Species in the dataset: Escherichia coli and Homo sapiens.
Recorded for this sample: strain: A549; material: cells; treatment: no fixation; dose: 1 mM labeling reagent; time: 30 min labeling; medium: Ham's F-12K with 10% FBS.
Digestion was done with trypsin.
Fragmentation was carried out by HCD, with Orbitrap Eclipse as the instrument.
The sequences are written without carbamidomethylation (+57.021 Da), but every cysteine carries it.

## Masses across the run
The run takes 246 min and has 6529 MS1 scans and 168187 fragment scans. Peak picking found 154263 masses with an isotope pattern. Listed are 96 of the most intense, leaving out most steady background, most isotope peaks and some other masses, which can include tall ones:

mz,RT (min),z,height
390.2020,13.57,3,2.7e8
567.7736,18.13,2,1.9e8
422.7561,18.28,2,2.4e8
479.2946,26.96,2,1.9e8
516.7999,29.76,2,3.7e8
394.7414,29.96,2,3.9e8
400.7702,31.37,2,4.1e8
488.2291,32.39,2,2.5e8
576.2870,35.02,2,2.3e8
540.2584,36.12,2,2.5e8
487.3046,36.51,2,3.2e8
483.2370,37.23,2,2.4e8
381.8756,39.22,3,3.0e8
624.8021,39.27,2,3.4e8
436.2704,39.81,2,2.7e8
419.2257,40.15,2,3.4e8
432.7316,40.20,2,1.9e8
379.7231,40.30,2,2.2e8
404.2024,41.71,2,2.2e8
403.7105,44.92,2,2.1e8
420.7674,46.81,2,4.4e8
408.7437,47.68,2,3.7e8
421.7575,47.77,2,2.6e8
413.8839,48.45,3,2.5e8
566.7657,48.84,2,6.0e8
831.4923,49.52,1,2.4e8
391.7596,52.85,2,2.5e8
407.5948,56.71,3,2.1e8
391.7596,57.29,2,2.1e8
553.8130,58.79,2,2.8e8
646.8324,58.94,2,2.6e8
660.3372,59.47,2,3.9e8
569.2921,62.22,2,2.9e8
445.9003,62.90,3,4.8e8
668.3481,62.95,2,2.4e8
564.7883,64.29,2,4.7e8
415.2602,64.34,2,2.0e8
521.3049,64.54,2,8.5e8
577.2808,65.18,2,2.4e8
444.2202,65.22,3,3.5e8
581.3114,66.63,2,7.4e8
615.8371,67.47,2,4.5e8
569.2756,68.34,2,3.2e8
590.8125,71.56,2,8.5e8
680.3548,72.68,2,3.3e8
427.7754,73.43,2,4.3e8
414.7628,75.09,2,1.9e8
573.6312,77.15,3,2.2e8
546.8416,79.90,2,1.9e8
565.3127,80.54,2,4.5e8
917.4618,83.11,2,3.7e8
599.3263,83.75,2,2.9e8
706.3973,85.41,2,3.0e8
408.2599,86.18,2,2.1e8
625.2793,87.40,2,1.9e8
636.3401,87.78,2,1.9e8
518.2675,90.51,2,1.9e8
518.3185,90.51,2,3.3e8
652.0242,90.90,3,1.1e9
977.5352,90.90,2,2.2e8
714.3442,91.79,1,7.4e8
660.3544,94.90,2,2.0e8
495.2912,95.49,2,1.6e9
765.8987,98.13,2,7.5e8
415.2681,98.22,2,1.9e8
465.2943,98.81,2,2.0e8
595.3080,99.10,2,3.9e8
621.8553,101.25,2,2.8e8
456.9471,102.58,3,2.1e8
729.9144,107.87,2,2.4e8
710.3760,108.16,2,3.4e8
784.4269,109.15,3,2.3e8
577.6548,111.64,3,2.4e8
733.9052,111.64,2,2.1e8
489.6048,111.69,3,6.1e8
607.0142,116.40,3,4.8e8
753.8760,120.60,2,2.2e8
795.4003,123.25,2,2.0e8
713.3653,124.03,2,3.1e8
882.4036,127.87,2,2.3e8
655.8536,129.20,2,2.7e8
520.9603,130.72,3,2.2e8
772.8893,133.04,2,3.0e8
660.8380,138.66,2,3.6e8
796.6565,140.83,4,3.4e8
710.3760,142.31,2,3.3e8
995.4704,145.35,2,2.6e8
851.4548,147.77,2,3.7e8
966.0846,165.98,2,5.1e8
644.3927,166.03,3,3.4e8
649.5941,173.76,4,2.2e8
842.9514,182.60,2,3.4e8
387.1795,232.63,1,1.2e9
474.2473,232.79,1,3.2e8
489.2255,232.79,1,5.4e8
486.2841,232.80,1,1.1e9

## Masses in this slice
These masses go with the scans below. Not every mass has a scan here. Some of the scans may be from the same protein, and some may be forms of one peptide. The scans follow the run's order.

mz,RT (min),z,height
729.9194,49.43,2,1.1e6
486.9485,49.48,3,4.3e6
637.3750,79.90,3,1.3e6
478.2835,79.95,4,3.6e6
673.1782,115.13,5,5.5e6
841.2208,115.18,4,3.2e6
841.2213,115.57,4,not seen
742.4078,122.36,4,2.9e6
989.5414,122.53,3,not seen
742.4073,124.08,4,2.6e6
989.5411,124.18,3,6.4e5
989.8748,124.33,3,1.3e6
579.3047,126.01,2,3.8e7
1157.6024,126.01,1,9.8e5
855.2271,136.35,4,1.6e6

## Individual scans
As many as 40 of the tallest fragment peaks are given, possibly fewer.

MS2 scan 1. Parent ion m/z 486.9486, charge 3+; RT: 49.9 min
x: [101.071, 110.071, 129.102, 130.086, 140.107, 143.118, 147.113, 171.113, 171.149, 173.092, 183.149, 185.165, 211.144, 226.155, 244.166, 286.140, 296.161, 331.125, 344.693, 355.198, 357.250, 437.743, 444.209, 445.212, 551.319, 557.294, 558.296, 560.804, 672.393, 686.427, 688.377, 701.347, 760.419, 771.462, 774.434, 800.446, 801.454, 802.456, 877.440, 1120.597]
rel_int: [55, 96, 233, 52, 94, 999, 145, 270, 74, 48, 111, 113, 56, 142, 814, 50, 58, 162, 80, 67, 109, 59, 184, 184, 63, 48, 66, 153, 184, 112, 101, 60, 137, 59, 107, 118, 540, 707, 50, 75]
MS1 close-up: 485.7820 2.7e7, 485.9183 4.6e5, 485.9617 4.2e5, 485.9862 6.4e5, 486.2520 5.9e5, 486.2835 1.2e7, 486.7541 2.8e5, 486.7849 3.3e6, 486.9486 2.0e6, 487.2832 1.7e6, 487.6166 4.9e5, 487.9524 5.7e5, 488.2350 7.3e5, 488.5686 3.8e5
Proposed peptide: KPLPDHVSIVEPK
Est. probability: 99%
What each peak is:
| m/z | ion |
|---|---|
| 147.113 | y1 |
| 244.166 | y2 |
| 672.393 | y6 |
| 771.462 | y7 |
| 1120.597 | y10 |
| 560.804 | y10 2+ |
| 226.155 | b2 |
| 551.319 | b5 |
| 688.377 | b6 |
| 344.693 | b6 2+ |
| 437.743 | b8 2+ |
| 129.102 | y1-H2O |
| 130.086 | y1-NH3 |
| 355.198 | y3-H2O |
| 110.071 | immonium H |

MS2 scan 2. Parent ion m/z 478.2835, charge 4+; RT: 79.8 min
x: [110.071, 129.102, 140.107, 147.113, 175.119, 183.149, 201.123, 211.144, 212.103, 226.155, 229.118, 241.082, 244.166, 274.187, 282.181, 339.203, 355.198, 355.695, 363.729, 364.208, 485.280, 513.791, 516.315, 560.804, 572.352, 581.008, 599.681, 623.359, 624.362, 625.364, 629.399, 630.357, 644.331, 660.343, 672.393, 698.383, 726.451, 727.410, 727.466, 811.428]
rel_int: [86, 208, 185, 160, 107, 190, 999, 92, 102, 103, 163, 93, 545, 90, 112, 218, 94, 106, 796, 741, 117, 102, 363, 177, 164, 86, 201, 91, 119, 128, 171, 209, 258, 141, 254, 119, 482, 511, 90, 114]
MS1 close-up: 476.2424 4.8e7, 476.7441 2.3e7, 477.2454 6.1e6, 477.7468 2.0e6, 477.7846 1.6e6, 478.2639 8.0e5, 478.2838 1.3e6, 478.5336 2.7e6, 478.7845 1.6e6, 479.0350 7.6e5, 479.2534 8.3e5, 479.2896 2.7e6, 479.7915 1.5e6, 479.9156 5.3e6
Proposed peptide: IGPK[+56.0262]KPLPDHVSIVEPK
Est. probability: 25%
Runners-up: IGPKK[+56.0262]PLPDHVSIVEPK (15%)
These differ only in where the modification sits.
What each peak is for the leading candidate:
| m/z | ion |
|---|---|
| 147.113 | y1 |
| 244.166 | y2 |
| 672.393 | y6 |
| 560.804 | y10 2+ |
| 599.681 | y16 3+ |
| 129.102 | y1-H2O |
| 226.155 | y2-H2O |
| 355.198 | y3-H2O |
| 282.181 | b5-NH3 2+ |
| 110.071 | immonium H |

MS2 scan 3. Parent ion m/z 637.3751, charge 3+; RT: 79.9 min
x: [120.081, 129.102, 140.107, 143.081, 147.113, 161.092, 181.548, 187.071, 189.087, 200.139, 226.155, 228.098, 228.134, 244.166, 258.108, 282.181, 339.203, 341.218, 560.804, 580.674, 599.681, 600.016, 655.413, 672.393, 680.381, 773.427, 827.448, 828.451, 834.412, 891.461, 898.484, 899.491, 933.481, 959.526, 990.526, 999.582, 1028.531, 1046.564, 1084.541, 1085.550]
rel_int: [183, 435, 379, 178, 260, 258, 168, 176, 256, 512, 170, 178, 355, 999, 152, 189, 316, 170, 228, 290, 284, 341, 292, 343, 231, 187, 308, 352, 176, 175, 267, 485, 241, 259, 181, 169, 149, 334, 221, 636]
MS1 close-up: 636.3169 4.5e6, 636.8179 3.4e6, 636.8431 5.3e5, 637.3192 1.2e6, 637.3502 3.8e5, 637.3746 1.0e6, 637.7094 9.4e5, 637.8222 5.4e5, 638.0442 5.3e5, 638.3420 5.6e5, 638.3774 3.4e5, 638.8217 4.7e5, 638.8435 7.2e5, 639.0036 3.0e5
Proposed peptide: IGPK[+56.0262]KPLPDHVSIVEPK
Est. probability: 30%
Runners-up: IGPKK[+56.0262]PLPDHVSIVEPK (5%)
These differ only in where the modification sits.
What each peak is for the leading candidate:
| m/z | ion |
|---|---|
| 147.113 | y1 |
| 244.166 | y2 |
| 672.393 | y6 |
| 560.804 | y10 2+ |
| 580.674 | y15 3+ |
| 599.681 | y16 3+ |
| 129.102 | y1-H2O |
| 226.155 | y2-H2O |
| 282.181 | b5-NH3 2+ |
| 600.016 | y16 3+ M+1 |

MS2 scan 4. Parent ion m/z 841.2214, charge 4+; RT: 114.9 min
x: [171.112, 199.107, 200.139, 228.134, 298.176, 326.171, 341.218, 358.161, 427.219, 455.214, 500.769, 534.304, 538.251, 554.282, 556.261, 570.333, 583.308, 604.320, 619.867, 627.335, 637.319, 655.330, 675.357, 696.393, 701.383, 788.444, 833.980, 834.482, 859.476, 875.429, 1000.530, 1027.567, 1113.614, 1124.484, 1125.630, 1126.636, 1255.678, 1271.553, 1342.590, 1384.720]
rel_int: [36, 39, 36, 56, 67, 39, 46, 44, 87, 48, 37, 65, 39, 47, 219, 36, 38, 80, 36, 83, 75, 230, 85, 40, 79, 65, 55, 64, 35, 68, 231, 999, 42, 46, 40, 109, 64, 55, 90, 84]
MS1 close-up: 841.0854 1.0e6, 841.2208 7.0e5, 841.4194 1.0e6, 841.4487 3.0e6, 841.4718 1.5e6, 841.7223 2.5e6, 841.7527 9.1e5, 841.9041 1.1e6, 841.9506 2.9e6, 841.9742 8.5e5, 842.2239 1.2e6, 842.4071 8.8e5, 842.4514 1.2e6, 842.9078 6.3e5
Proposed peptide: IGPK[+56.0262]KPLPDHVSIVEPKDEILPTTPISEQK
Est. probability: 20%
Runners-up: IGPKK[+56.0262]PLPDHVSIVEPKDEILPTTPISEQK (15%)
These differ only in where the modification sits.
What each peak is for the leading candidate:
| m/z | ion |
|---|---|
| 701.383 | y6 |
| 1000.530 | y9 |
| 500.769 | y9 2+ |
| 1113.614 | y10 |
| 171.112 | b2 |
| 570.333 | b10 2+ |
| 619.867 | b11 2+ |
| 833.980 | b15 2+ |
| 834.482 | b15 2+ M+1 |

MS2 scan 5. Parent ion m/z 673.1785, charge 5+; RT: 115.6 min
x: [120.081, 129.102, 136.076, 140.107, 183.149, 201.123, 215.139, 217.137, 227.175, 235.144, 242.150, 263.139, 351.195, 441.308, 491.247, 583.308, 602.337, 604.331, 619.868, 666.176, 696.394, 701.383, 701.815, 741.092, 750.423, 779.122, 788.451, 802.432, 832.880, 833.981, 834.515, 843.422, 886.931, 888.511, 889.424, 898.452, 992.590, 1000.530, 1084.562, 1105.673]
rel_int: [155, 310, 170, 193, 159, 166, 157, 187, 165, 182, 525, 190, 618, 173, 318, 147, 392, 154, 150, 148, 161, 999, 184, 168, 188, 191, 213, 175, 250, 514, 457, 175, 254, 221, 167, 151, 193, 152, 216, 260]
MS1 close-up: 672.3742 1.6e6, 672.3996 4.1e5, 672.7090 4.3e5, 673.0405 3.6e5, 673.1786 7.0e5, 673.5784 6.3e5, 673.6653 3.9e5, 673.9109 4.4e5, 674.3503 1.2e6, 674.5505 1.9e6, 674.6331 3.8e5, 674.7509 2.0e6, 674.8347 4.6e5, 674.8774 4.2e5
Proposed peptide: IGPK[+56.0262]KPLPDHVSIVEPKDEILPTTPISEQK
Est. probability: 20%
Runners-up: IGPKK[+56.0262]PLPDHVSIVEPKDEILPTTPISEQK (10%)
These differ only in where the modification sits.
What each peak is for the leading candidate:
| m/z | ion |
|---|---|
| 491.247 | y4 |
| 604.331 | y5 |
| 701.383 | y6 |
| 351.195 | y6 2+ |
| 802.432 | y7 |
| 1000.530 | y9 |
| 619.868 | b11 2+ |
| 833.981 | b15 2+ |
| 750.423 | b20 3+ |
| 129.102 | y1-H2O |
| 583.308 | PKDEI internal |
| 696.394 | PKDEIL internal |

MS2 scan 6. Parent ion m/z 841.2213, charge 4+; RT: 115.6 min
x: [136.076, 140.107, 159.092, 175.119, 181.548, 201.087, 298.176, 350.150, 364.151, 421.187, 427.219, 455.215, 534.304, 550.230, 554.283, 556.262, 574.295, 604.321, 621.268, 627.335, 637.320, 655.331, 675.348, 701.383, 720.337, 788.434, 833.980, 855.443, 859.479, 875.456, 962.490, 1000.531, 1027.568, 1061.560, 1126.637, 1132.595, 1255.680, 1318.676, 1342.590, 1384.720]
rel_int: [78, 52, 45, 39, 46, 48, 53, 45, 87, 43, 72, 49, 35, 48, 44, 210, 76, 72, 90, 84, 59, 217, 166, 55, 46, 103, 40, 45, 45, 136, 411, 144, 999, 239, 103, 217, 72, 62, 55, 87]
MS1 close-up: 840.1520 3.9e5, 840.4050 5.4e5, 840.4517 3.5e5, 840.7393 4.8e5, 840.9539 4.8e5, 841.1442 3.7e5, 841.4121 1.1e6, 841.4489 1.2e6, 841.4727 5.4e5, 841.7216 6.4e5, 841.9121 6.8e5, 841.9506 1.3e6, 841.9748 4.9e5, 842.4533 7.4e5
Proposed peptide: IGPK[+56.0262]KPLPDHVSIVEPKDEILPTTPISEQK
Est. probability: 20%
Runners-up: IGPKK[+56.0262]PLPDHVSIVEPKDEILPTTPISEQK (10%)
These differ only in where the modification sits.
What each peak is for the leading candidate:
| m/z | ion |
|---|---|
| 604.321 | y5 |
| 701.383 | y6 |
| 1000.531 | y9 |
| 833.980 | b15 2+ |

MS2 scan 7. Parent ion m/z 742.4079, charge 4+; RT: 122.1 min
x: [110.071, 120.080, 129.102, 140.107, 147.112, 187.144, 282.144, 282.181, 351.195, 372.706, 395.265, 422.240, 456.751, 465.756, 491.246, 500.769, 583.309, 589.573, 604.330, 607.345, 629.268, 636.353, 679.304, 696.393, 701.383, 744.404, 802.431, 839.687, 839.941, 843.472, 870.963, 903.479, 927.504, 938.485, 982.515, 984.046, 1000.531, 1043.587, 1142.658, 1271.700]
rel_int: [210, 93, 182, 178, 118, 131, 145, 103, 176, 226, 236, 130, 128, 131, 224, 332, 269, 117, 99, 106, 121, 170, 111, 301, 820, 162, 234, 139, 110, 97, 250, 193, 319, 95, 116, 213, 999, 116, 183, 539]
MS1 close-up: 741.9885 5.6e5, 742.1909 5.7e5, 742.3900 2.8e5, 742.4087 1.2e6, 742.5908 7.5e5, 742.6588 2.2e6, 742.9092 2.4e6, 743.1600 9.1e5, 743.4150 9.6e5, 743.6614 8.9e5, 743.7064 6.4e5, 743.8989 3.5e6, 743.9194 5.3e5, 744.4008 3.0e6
Proposed peptide: [+56.0262]-KPLPDHVSIVEPKDEILPTTPISEQK
Est. probability: 55%
Runners-up: K[+56.0262]PLPDHVSIVEPKDEILPTTPISEQK (30%)
These differ only in where the modification sits.
What each peak is for the leading candidate:
| m/z | ion |
|---|---|
| 147.112 | y1 |
| 491.246 | y4 |
| 604.330 | y5 |
| 701.383 | y6 |
| 351.195 | y6 2+ |
| 802.431 | y7 |
| 903.479 | y8 |
| 1000.531 | y9 |
| 500.769 | y9 2+ |
| 282.181 | b2 |
| 395.265 | b3 |
| 607.345 | b5 |
| 744.404 | b6 |
| 372.706 | b6 2+ |
| 843.472 | b7 |
| 422.240 | b7 2+ |
| 465.756 | b8 2+ |
| 1043.587 | b9 |
| 1142.658 | b10 |
| 1271.700 | b11 |
| 636.353 | b11 2+ |
| 870.963 | b15 2+ |
| 927.504 | b16 2+ |
| 984.046 | b17 2+ |
| 129.102 | y1-H2O |
| 982.515 | y9-H2O |
| 839.941 | y15-NH3 2+ |
| 456.751 | b8-H2O 2+ |
| 583.309 | PKDEI internal |
| 696.393 | PKDEIL internal |
| 110.071 | immonium H |

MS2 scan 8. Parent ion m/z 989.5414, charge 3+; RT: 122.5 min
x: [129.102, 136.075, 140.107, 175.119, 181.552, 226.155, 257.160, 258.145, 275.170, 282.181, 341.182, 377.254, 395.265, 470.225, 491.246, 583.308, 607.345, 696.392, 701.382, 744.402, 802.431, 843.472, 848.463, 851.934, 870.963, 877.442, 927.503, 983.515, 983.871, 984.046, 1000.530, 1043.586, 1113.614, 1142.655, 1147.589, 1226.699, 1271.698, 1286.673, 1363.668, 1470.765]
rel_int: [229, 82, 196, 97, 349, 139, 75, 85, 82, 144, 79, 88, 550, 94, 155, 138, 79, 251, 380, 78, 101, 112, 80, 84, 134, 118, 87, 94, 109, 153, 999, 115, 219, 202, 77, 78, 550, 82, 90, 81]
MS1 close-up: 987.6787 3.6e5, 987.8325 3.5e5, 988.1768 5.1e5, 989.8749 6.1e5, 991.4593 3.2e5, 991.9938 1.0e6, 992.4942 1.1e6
Proposed peptide: K[+56.0262]PLPDHVSIVEPKDEILPTTPISEQK
Est. probability: 85%
What each peak is:
| m/z | ion |
|---|---|
| 275.170 | y2 |
| 491.246 | y4 |
| 701.382 | y6 |
| 802.431 | y7 |
| 1000.530 | y9 |
| 1113.614 | y10 |
| 1226.699 | y11 |
| 1470.765 | y13 |
| 848.463 | y15 2+ |
| 1286.673 | y23 2+ |
| 282.181 | b2 |
| 395.265 | b3 |
| 607.345 | b5 |
| 744.402 | b6 |
| 843.472 | b7 |
| 1043.586 | b9 |
| 1142.655 | b10 |
| 1271.698 | b11 |
| 870.963 | b15 2+ |
| 927.503 | b16 2+ |
| 984.046 | b17 2+ |
| 129.102 | y1-H2O |
| 257.160 | y2-H2O |
| 258.145 | y2-NH3 |
| 377.254 | b3-H2O |
| 983.871 | prec-NH3 3+ |
| 226.155 | PK internal |
| 341.182 | PKD internal |
| 470.225 | EPKD internal |
| 583.308 | PKDEI internal |
| 696.392 | PKDEIL internal |

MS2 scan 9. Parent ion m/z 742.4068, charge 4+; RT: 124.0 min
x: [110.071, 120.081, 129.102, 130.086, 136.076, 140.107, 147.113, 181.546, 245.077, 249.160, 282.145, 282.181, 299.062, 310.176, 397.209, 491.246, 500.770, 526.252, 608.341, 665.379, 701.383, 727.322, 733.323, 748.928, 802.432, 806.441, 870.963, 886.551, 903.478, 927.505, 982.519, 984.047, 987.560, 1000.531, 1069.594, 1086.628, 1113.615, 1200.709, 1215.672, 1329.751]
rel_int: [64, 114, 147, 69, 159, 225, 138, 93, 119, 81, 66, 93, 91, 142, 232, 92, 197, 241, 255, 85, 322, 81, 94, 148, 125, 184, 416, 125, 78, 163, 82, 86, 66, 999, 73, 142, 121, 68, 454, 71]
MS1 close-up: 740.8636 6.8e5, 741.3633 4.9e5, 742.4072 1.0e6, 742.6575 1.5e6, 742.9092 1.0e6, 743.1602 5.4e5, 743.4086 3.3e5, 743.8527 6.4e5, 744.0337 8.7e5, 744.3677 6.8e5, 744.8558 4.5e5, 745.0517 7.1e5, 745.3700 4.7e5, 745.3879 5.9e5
Same neutral mass as scan 8, in a different charge state. A modification may sit on another residue here, which would move the fragments between the two sites. Shared peaks include scan 8's b15 2+, b16 2+, b17 2+, y4, y6, y7, y9 and y10.
Proposed peptide: KPLPDHVSIVEPK[+56.0262]DEILPTTPISEQK
Est. probability: 90%
What each peak is:
| m/z | ion |
|---|---|
| 147.113 | y1 |
| 491.246 | y4 |
| 701.383 | y6 |
| 802.432 | y7 |
| 903.478 | y8 |
| 1000.531 | y9 |
| 500.770 | y9 2+ |
| 1113.615 | y10 |
| 987.560 | b9 |
| 1086.628 | b10 |
| 1215.672 | b11 |
| 608.341 | b11 2+ |
| 748.928 | b13 2+ |
| 806.441 | b14 2+ |
| 870.963 | b15 2+ |
| 927.505 | b16 2+ |
| 984.047 | b17 2+ |
| 129.102 | y1-H2O |
| 130.086 | y1-NH3 |
| 982.519 | y9-H2O |
| 245.077 | DE internal |
| 282.181 | PK[+56.0262] internal |
| 397.209 | PK[+56.0262]D internal |
| 526.252 | EPK[+56.0262]D internal |
| 110.071 | immonium H |

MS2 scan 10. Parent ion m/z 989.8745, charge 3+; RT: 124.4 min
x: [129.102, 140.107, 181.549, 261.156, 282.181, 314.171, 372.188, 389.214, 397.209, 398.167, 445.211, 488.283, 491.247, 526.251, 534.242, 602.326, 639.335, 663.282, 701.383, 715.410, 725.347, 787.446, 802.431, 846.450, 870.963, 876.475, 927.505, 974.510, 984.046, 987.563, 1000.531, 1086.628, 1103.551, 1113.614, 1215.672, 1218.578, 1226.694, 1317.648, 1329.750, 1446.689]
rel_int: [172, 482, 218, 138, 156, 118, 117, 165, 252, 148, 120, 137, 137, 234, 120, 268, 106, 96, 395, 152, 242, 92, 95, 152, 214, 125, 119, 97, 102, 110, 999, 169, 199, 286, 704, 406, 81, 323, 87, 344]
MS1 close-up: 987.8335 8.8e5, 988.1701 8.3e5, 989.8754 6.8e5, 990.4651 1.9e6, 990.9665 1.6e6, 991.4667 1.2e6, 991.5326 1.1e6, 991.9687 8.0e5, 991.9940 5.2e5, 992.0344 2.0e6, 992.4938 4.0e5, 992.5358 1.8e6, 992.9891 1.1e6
Proposed peptide: KPLPDHVSIVEPK[+56.0262]DEILPTTPISEQK via the M+1 peak
Est. probability: 40%
What each peak is:
| m/z | ion |
|---|---|
| 491.247 | y4 |
| 701.383 | y6 |
| 802.431 | y7 |
| 1000.531 | y9 |
| 1113.614 | y10 |
| 1226.694 | y11 |
| 876.475 | y15 2+ |
| 787.446 | b7 |
| 987.563 | b9 |
| 1086.628 | b10 |
| 1215.672 | b11 |
| 870.963 | b15 2+ |
| 927.505 | b16 2+ |
| 984.046 | b17 2+ |
| 129.102 | y1-H2O |
| 282.181 | PK[+56.0262] internal |
| 397.209 | PK[+56.0262]D internal |
| 526.251 | EPK[+56.0262]D internal |
| 639.335 | PK[+56.0262]DEI internal |

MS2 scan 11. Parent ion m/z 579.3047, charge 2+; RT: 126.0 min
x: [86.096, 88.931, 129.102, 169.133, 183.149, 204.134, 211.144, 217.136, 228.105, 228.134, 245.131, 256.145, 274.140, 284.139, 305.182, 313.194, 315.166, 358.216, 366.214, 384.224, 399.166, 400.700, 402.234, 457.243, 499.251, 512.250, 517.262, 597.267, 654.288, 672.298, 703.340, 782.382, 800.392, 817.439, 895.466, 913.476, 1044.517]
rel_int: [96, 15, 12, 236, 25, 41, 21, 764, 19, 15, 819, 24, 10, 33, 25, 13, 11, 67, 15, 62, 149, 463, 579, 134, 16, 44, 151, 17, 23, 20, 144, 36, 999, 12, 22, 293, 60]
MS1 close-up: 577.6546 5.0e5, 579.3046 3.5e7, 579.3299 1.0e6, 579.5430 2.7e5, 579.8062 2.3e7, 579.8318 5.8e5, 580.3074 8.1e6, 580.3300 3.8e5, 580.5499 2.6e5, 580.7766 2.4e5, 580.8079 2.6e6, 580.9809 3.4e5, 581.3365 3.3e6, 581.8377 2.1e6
Proposed peptide: IMLPWDPTGK
Est. probability: 99%
What each peak is:
| m/z | ion |
|---|---|
| 204.134 | y2 |
| 305.182 | y3 |
| 402.234 | y4 |
| 517.262 | y5 |
| 703.340 | y6 |
| 800.392 | y7 |
| 400.700 | y7 2+ |
| 913.476 | y8 |
| 457.243 | y8 2+ |
| 1044.517 | y9 |
| 245.131 | b2 |
| 358.216 | b3 |
| 129.102 | y1-H2O |
| 384.224 | y4-H2O |
| 499.251 | y5-H2O |
| 782.382 | y7-H2O |
| 895.466 | y8-H2O |
| 217.136 | a2 |
| 183.149 | LP-CO internal |
| 211.144 | LP internal |
| 256.145 | PW-CO internal |
| 284.139 | PW internal |
| 399.166 | PWD internal |
| 512.250 | LPWD internal |
| 597.267 | PWDPT internal |
| 654.288 | PWDPTG internal |
| 86.096 | immonium L/I |

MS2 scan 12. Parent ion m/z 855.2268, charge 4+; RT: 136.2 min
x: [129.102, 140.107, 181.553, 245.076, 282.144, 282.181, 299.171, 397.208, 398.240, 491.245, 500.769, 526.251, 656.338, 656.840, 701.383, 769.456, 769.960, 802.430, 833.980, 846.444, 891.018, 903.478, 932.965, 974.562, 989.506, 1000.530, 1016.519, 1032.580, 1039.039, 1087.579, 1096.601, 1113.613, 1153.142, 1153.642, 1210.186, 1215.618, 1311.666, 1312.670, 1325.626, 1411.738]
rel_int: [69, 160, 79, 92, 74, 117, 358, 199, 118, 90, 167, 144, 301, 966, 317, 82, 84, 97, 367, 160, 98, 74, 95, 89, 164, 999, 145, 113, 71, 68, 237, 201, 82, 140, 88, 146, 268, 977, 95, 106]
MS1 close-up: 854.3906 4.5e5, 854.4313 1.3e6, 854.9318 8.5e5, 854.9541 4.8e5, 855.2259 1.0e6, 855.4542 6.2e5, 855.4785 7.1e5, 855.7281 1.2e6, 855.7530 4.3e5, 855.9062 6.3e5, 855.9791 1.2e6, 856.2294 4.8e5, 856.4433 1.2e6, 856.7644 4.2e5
Proposed peptide: IGPK[+56.0262]KPLPDHVSIVEPK[+56.0262]DEILPTTPISEQK
Est. probability: 20%
Runners-up: IGPKK[+56.0262]PLPDHVSIVEPK[+56.0262]DEILPTTPISEQK (10%)
These differ only in where the modification sits.
What each peak is for the leading candidate:
| m/z | ion |
|---|---|
| 491.245 | y4 |
| 701.383 | y6 |
| 802.430 | y7 |
| 903.478 | y8 |
| 1000.530 | y9 |
| 500.769 | y9 2+ |
| 1113.613 | y10 |
| 769.456 | b14 2+ |
| 833.980 | b15 2+ |
| 974.562 | b17 2+ |
| 1096.601 | b19 2+ |
| 1153.142 | b20 2+ |
| 129.102 | y1-H2O |
| 282.181 | b5-NH3 2+ |
| 397.208 | PK[+56.0262]D internal |
| 526.251 | EPK[+56.0262]D internal |
| 769.960 | b14 2+ M+1 |
| 1153.642 | b20 2+ M+1 |

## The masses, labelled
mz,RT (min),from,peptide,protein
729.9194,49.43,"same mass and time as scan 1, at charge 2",KPLPDHVSIVEPK,RPS3
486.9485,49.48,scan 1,KPLPDHVSIVEPK,RPS3
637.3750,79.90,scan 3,IGPK[+56.0262]KPLPDHVSIVEPK (only a guess),"RPS3, if the peptide is right"
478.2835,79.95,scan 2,IGPK[+56.0262]KPLPDHVSIVEPK (only a guess),"RPS3, if the peptide is right"
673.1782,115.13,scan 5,IGPK[+56.0262]KPLPDHVSIVEPKDEILPTTPISEQK (only a guess),"RPS3, if the peptide is right"
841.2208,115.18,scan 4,IGPK[+56.0262]KPLPDHVSIVEPKDEILPTTPISEQK (only a guess),"RPS3, if the peptide is right"
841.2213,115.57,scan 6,IGPK[+56.0262]KPLPDHVSIVEPKDEILPTTPISEQK (only a guess),"RPS3, if the peptide is right"
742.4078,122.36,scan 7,[+56.0262]-KPLPDHVSIVEPKDEILPTTPISEQK (site uncertain),RPS3
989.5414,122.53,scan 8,K[+56.0262]PLPDHVSIVEPKDEILPTTPISEQK,RPS3
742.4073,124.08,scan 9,KPLPDHVSIVEPK[+56.0262]DEILPTTPISEQK,RPS3
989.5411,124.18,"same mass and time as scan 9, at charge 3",KPLPDHVSIVEPK[+56.0262]DEILPTTPISEQK,RPS3
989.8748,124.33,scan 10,KPLPDHVSIVEPK[+56.0262]DEILPTTPISEQK via the M+1 peak (only a guess),"RPS3, if the peptide is right"
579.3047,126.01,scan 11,IMLPWDPTGK,RPS3
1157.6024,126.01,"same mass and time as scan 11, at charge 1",IMLPWDPTGK,RPS3
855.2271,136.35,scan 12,IGPK[+56.0262]KPLPDHVSIVEPK[+56.0262]DEILPTTPISEQK (only a guess),"RPS3, if the peptide is right"

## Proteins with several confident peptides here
- Scans 1, 7, 8, 9 and 11: 3 peptides of Small ribosomal subunit protein uS3 (RPS3, P23396). These scans cover residues 188-197 and 202-227 of its 243 residues. Scans 2, 3, 4, 5, 6, 10 and 12 may belong here too.